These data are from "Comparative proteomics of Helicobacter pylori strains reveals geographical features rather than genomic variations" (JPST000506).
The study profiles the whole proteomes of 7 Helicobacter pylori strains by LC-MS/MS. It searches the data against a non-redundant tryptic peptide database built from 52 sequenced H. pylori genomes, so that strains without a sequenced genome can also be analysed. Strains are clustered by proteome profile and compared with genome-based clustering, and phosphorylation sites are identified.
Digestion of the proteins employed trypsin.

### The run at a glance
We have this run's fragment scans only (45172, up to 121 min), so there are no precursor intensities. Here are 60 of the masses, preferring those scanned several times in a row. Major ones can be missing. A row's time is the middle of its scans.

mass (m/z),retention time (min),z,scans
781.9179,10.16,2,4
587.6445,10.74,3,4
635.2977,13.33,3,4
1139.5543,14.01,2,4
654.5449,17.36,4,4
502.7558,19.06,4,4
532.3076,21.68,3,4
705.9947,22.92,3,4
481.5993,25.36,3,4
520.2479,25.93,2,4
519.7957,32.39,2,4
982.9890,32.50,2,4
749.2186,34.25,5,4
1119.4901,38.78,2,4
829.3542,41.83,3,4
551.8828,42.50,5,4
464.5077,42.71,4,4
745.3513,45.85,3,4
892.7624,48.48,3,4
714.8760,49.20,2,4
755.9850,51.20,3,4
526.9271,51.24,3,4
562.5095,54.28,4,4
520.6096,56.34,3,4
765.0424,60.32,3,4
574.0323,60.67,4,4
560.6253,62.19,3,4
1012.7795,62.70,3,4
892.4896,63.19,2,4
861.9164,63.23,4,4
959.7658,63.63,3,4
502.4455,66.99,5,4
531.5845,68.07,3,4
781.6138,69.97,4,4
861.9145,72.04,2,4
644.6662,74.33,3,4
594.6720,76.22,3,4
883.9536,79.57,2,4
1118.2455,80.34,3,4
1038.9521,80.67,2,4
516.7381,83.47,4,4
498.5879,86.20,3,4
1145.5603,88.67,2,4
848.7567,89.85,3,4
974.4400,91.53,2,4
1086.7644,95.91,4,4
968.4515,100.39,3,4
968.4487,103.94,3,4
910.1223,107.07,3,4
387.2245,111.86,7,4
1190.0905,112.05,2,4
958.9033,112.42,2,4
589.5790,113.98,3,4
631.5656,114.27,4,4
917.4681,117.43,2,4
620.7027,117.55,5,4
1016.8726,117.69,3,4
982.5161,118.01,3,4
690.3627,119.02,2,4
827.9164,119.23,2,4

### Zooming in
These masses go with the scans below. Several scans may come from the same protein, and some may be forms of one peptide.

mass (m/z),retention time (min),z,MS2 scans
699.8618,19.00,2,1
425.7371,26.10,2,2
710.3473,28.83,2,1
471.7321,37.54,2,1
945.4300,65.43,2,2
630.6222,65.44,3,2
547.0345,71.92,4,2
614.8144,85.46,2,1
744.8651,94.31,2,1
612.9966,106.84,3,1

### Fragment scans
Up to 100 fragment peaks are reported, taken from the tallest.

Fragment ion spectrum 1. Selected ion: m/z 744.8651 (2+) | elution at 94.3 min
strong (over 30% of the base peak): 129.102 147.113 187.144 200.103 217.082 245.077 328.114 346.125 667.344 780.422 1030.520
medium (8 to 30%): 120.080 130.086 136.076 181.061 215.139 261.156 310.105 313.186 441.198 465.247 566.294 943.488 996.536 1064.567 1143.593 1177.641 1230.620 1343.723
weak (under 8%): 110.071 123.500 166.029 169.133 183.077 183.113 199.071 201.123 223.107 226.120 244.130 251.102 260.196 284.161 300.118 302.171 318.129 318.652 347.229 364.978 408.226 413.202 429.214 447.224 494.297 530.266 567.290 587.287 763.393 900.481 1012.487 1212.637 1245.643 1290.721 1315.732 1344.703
What each peak is:
  120.08 F immonium
  129.10 y_1-18
  130.09 y_1-17
  136.08 Y immonium
  147.11 y_1
  183.11 int. IS-18
  187.14 int. TI-28
  201.12 int. IS
  215.14 int. TI
  217.08 a_2
  223.11 int. SY-28
  244.13 y_2-17
  245.08 b_2
  251.10 int. SY
  261.16 y_2
  284.16 int. TIS-18
  302.17 int. TIS
  318.13 a_3
  328.11 b_3-18
  346.13 b_3
  408.23 y_3
  441.20 b_4-18
  465.25 y_4
  566.29 y_5
  667.34 y_6
  763.39 y_7-17
  780.42 y_7
  943.49 y_8
  1030.52 y_9
Call: DETISYITTGFNK
Conf.: 0.99
Alternatives: none
Source protein: CagX protein (cagX, E0WJU4)

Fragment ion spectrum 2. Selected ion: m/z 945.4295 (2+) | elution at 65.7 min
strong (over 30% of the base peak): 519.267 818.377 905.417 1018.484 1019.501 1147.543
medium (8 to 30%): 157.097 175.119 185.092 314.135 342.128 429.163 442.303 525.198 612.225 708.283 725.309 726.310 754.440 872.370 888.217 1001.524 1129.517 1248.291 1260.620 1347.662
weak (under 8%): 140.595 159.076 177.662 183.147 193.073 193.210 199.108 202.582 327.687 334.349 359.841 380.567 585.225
What each peak is:
  157.10 a_2
  159.08 int. SA
  175.12 y_1
  185.09 b_2
  314.14 b_3
  342.13 int. PED
  429.16 b_4
  519.27 y_4
  525.20 b_5-18
  612.23 b_6-18
  725.31 b_7-18
  818.38 y_7
  872.37 b_8
  905.42 y_8
  1018.48 y_9
  1129.52 y_10-18
  1147.54 y_10
  1260.62 y_11
  1347.66 y_12
Call: SPEDNSIELSPSDSAWR
Conf.: 0.99
Alternatives: none
Source protein: CagX protein (cagX, E0WJU4)

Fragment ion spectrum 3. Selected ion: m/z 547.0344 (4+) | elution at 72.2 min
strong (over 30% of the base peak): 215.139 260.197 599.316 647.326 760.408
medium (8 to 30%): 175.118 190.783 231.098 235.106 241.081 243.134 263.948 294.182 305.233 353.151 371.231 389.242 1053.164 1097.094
What each peak is:
  215.14 a_2
  243.13 b_2
  260.20 y_2
  371.23 y_3-18
  389.24 y_3
  647.33 y_5
  760.41 y_6
Call: LEYPQRHEVSSVIEEELK
Conf.: 0.90
Alternatives: none
Source protein: CagX protein (cagX, E0WJU4)

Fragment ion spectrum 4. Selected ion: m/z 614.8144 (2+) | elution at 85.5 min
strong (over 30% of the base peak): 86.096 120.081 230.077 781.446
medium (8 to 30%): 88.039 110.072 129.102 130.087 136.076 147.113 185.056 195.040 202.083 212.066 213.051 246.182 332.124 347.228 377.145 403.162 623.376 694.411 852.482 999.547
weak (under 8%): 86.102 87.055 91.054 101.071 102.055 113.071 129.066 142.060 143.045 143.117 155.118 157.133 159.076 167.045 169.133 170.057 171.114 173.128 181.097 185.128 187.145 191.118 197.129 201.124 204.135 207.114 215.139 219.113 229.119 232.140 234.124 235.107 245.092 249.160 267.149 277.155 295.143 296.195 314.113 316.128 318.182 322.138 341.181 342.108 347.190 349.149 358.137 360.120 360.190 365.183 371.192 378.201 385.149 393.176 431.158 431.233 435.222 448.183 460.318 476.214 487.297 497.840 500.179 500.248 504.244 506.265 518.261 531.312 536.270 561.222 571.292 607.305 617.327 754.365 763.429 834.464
What each peak is:
  86.10 L/I immonium
  87.06 N immonium
  88.04 a_1
  120.08 F immonium
  129.10 y_1-18
  130.09 y_1-17
  136.08 Y immonium
  147.11 y_1
  159.08 int. AS
  173.13 int. TV-28
  187.15 int. LT-28
  191.12 int. FA-28
  197.13 int. LT-18
  201.12 int. TV
  202.08 a_2
  207.11 int. AY-28
  212.07 b_2-18
  213.05 b_2-17
  215.14 int. LT
  219.11 int. FA
  230.08 b_2
  235.11 int. AY
  246.18 y_2
  249.16 int. YL-28
  277.16 int. YL
  322.14 int. SAY
  347.23 y_3
  349.15 a_3
  360.12 b_3-17
  360.19 int. YLT-18
  377.15 b_3
  378.20 int. YLT
  393.18 int. ASAY
  431.16 b_4-17
  435.22 int. SAYL
  448.18 b_4
  460.32 y_4
  623.38 y_5
  694.41 y_6
  763.43 y_7-18
  781.45 y_7
  852.48 y_8
  999.55 y_9
Call: DNFASAYLTVK
Conf.: 0.99
Alternatives: none
Source protein: CagX protein (cagX, E0WJU4)

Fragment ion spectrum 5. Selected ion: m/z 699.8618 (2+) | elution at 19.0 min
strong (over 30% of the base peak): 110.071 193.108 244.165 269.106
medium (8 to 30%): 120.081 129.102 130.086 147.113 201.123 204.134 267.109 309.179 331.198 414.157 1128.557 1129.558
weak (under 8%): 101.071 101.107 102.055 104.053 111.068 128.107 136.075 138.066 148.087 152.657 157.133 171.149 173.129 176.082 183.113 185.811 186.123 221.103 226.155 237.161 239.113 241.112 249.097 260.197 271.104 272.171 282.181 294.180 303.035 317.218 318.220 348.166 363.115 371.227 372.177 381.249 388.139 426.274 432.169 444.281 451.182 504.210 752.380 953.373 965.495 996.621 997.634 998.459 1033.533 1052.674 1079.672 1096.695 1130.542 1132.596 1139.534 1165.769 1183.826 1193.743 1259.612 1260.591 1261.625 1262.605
What each peak is:
  101.11 K immonium
  102.06 E immonium
  110.07 H immonium
  129.10 y_1-18
  130.09 y_1-17
  147.11 y_1
  239.11 a_2
  249.10 b_2-18
  260.20 y_2
  267.11 b_2
  348.17 b_3-18
  371.23 y_3-18
  372.18 int. IEE
  752.38 b_7
  1033.53 y_9
  1132.60 y_10
  1139.53 b_10
Call: HEVSSVIEEELK
Conf.: 0.90
Alternatives: none
Source protein: CagX protein (cagX, E0WJU4)
Likely interfering peptide: HMYATSFDLSPK, 2+, precursor 698.83. Ions: y_2 244.17, b_2 269.11, y_3 331.20, b_3 432.17, y_4 444.28, y_9 965.50, y_10 1128.56

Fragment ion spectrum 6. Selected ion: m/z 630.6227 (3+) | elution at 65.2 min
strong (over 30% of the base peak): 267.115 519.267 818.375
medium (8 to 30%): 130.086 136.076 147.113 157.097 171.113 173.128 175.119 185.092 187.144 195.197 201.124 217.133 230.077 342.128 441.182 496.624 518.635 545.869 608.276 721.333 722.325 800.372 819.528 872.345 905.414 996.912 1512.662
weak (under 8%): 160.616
Same neutral mass as scan 2, in a different charge state. Recurring here: scan 2's b_2, y_1, y_4, y_7 and y_8.
What each peak is:
  157.10 a_2
  173.13 int. SI-28
  175.12 y_1
  185.09 b_2
  201.12 int. SI
  230.08 int. DN
  342.13 int. PED
  519.27 y_4
  721.33 y_6
  800.37 y_7-18
  818.38 y_7
  905.41 y_8
Call: SPEDNSIELSPSDSAWR
Conf.: 0.90
Alternatives: none
Source protein: CagX protein (cagX, E0WJU4)

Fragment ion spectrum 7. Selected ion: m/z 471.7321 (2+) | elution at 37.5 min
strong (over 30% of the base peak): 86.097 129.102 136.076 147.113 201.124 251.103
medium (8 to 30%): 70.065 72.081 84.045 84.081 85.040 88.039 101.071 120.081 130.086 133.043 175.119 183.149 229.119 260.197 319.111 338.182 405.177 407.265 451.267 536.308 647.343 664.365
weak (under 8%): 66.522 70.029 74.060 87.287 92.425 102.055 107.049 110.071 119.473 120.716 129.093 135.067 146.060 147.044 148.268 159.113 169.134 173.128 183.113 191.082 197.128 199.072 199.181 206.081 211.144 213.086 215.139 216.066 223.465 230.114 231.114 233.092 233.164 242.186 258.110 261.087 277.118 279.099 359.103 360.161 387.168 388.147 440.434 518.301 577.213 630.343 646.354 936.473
What each peak is:
  84.05 E-18 immonium
  84.08 K-17 immonium
  86.10 L/I immonium
  88.04 a_1
  101.07 Q immonium
  102.06 E immonium
  120.08 F immonium
  129.10 y_1-18
  130.09 y_1-17
  136.08 Y immonium
  147.11 y_1
  230.11 int. QE-28
  242.19 y_2-18
  251.10 a_2
  258.11 int. QE
  260.20 y_2
  261.09 b_2-18
  277.12 int. EF
  279.10 b_2
  387.17 int. QEF-18
  405.18 int. QEF
  407.27 y_3
  518.30 y_4-18
  536.31 y_4
  646.35 y_5-18
  647.34 y_5-17
  664.37 y_5
Call: DYQEFLK
Conf.: 0.98
Alternatives: none
Source protein: CagX protein (cagX, E0WJU4)

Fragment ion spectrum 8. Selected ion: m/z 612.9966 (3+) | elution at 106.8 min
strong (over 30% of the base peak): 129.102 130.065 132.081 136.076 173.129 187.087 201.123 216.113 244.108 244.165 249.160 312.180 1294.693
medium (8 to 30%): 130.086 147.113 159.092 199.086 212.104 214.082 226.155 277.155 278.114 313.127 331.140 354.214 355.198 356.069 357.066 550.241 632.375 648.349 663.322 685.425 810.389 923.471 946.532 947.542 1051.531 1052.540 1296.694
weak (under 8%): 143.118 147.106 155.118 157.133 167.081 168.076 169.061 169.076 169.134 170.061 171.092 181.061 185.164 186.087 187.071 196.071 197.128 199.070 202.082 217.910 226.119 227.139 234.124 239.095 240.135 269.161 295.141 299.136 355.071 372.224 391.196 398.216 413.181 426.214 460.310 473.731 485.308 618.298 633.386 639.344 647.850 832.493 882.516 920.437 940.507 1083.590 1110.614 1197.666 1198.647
What each peak is:
  129.10 y_1-18
  130.09 y_1-17
  147.11 y_1
  159.09 W immonium
  216.11 a_2
  226.16 y_2-18
  227.14 y_2-17
  244.11 b_2
  244.17 y_2
  299.14 int. PNS
  313.13 b_3-18
  331.14 b_3
  354.21 y_3-18
  355.20 y_3-17
  372.22 y_3
  398.22 int. HIF
  426.21 b_4-18
  485.31 y_4
  632.38 y_5
  647.85 y_11^2
  663.32 int. PNSNHI
  882.52 y_7
  1083.59 y_9
  1294.69 y_11
Call: GWSIVPNSNHIFIQPK
Conf.: 0.99
Alternatives: none
Source protein: CagX protein (cagX, E0WJU4)
Likely interfering peptide: IYNFPQSILK, 2+, precursor 611.85. Ions: b_2 277.16, b_3 391.20, y_4 460.31, y_6 685.43, y_7 832.49, y_8 946.53

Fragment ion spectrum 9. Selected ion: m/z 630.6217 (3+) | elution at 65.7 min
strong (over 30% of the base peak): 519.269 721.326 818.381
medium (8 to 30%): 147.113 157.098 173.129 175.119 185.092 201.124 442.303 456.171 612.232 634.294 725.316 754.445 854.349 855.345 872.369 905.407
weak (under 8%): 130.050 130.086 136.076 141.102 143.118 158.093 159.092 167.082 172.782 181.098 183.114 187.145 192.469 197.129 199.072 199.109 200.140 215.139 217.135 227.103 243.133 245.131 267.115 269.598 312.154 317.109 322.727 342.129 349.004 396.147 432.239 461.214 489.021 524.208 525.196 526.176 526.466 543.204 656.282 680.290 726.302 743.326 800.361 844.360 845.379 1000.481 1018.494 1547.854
The same neutral mass as scan 2, at another charge and at about the same time. Recurring here: scan 2's b_2, b_8, y_1, y_4, y_7, y_8 and y_9.
What each peak is:
  157.10 a_2
  158.09 y_1-17
  159.09 W immonium
  167.08 b_2-18
  173.13 int. SI-28
  175.12 y_1
  183.11 int. SI-18
  185.09 b_2
  199.11 int. PE-28
  201.12 int. SI
  215.14 int. IE-28
  227.10 int. PE
  243.13 int. IE
  317.11 int. DNS
  342.13 int. PED
  432.24 y_3
  456.17 int. PEDN
  519.27 y_4
  525.20 b_5-18
  526.18 b_5-17
  543.20 b_5
  612.23 b_6-18
  634.29 y_5
  721.33 y_6
  725.32 b_7-18
  726.30 b_7-17
  743.33 b_7
  800.36 y_7-18
  818.38 y_7
  854.35 b_8-18
  855.35 b_8-17
  872.37 b_8
  905.41 y_8
  1000.48 y_9-18
  1018.49 y_9
Call: SPEDNSIELSPSDSAWR
Conf.: 0.99
Alternatives: none
Source protein: CagX protein (cagX, E0WJU4)

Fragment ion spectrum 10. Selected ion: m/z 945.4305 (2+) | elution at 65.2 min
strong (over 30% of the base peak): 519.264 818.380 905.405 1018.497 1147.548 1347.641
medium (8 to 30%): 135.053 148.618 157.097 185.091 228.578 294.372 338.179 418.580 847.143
Same neutral mass as scan 6, in a different charge state and at about the same time. Shared peaks include that scan's b_2, y_4, y_7 and y_8.
What each peak is:
  157.10 a_2
  185.09 b_2
  519.26 y_4
  818.38 y_7
  905.41 y_8
  1018.50 y_9
  1147.55 y_10
  1347.64 y_12
Call: SPEDNSIELSPSDSAWR
Conf.: 0.90
Alternatives: none
Source protein: CagX protein (cagX, E0WJU4)

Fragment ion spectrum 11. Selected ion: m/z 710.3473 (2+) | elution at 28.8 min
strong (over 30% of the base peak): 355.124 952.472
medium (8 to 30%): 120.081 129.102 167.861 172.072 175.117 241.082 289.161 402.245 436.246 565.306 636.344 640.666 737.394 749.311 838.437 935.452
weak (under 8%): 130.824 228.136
What each peak is:
  175.12 y_1
  228.14 int. NL
  241.08 b_2
  289.16 y_2
  355.12 b_3
  402.25 y_3
  565.31 y_4
  636.34 y_5
  737.39 y_6
  838.44 y_7
  935.45 y_8-17
  952.47 y_8
Call: (pyro)-QENLNTTAYINR
Conf.: 0.99
Alternatives: none
Source protein: CagX protein (cagX, E0WJU4)

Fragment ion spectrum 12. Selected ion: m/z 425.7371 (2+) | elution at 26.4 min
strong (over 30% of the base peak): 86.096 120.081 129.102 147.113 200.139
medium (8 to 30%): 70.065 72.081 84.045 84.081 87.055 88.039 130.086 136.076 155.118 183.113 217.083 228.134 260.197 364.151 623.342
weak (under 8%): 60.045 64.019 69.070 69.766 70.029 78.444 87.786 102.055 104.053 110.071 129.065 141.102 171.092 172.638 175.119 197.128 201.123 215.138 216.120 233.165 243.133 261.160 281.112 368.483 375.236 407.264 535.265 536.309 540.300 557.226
What each peak is:
  60.05 S immonium
  84.05 E-18 immonium
  84.08 K-17 immonium
  86.10 L/I immonium
  87.06 a_1
  102.06 E immonium
  120.08 F immonium
  129.10 y_1-18
  130.09 y_1-17
  147.11 y_1
  183.11 int. LS-18
  200.14 a_2
  201.12 int. LS
  217.08 int. SE
  228.13 b_2
  233.17 int. FI-28
  260.20 y_2
  261.16 int. FI
  364.15 int. SEF
  407.26 y_3
  536.31 y_4
  623.34 y_5
Call: NLSEFIK
Conf.: 0.40
Alternatives: NISEFIK [0.40]; something else [0.20]
I/L variants: identical fragment masses.
Source protein: CagX protein (cagX, E0WJU4), if the peptide is right

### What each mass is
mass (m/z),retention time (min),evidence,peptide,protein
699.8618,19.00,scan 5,HEVSSVIEEELK,cagX
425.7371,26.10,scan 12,NLSEFIK (only a guess),"cagX, if the peptide is right"
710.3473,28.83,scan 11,(pyro)-QENLNTTAYINR,cagX
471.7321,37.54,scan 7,DYQEFLK,cagX
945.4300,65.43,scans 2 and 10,SPEDNSIELSPSDSAWR,cagX
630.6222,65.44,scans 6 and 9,SPEDNSIELSPSDSAWR,cagX
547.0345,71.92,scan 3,LEYPQRHEVSSVIEEELK,cagX
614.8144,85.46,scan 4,DNFASAYLTVK,cagX
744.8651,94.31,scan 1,DETISYITTGFNK,cagX
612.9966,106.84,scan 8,GWSIVPNSNHIFIQPK,cagX

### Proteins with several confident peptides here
- Scans 1, 2, 3, 4, 5, 6, 7, 8, 9, 10 and 11: 8 peptides of CagX protein (cagX, E0WJU4). These scans cover residues 72-100, 121-127, 262-278, 300-328 and 342-353 of its 522 residues. Scan 12 may belong here too.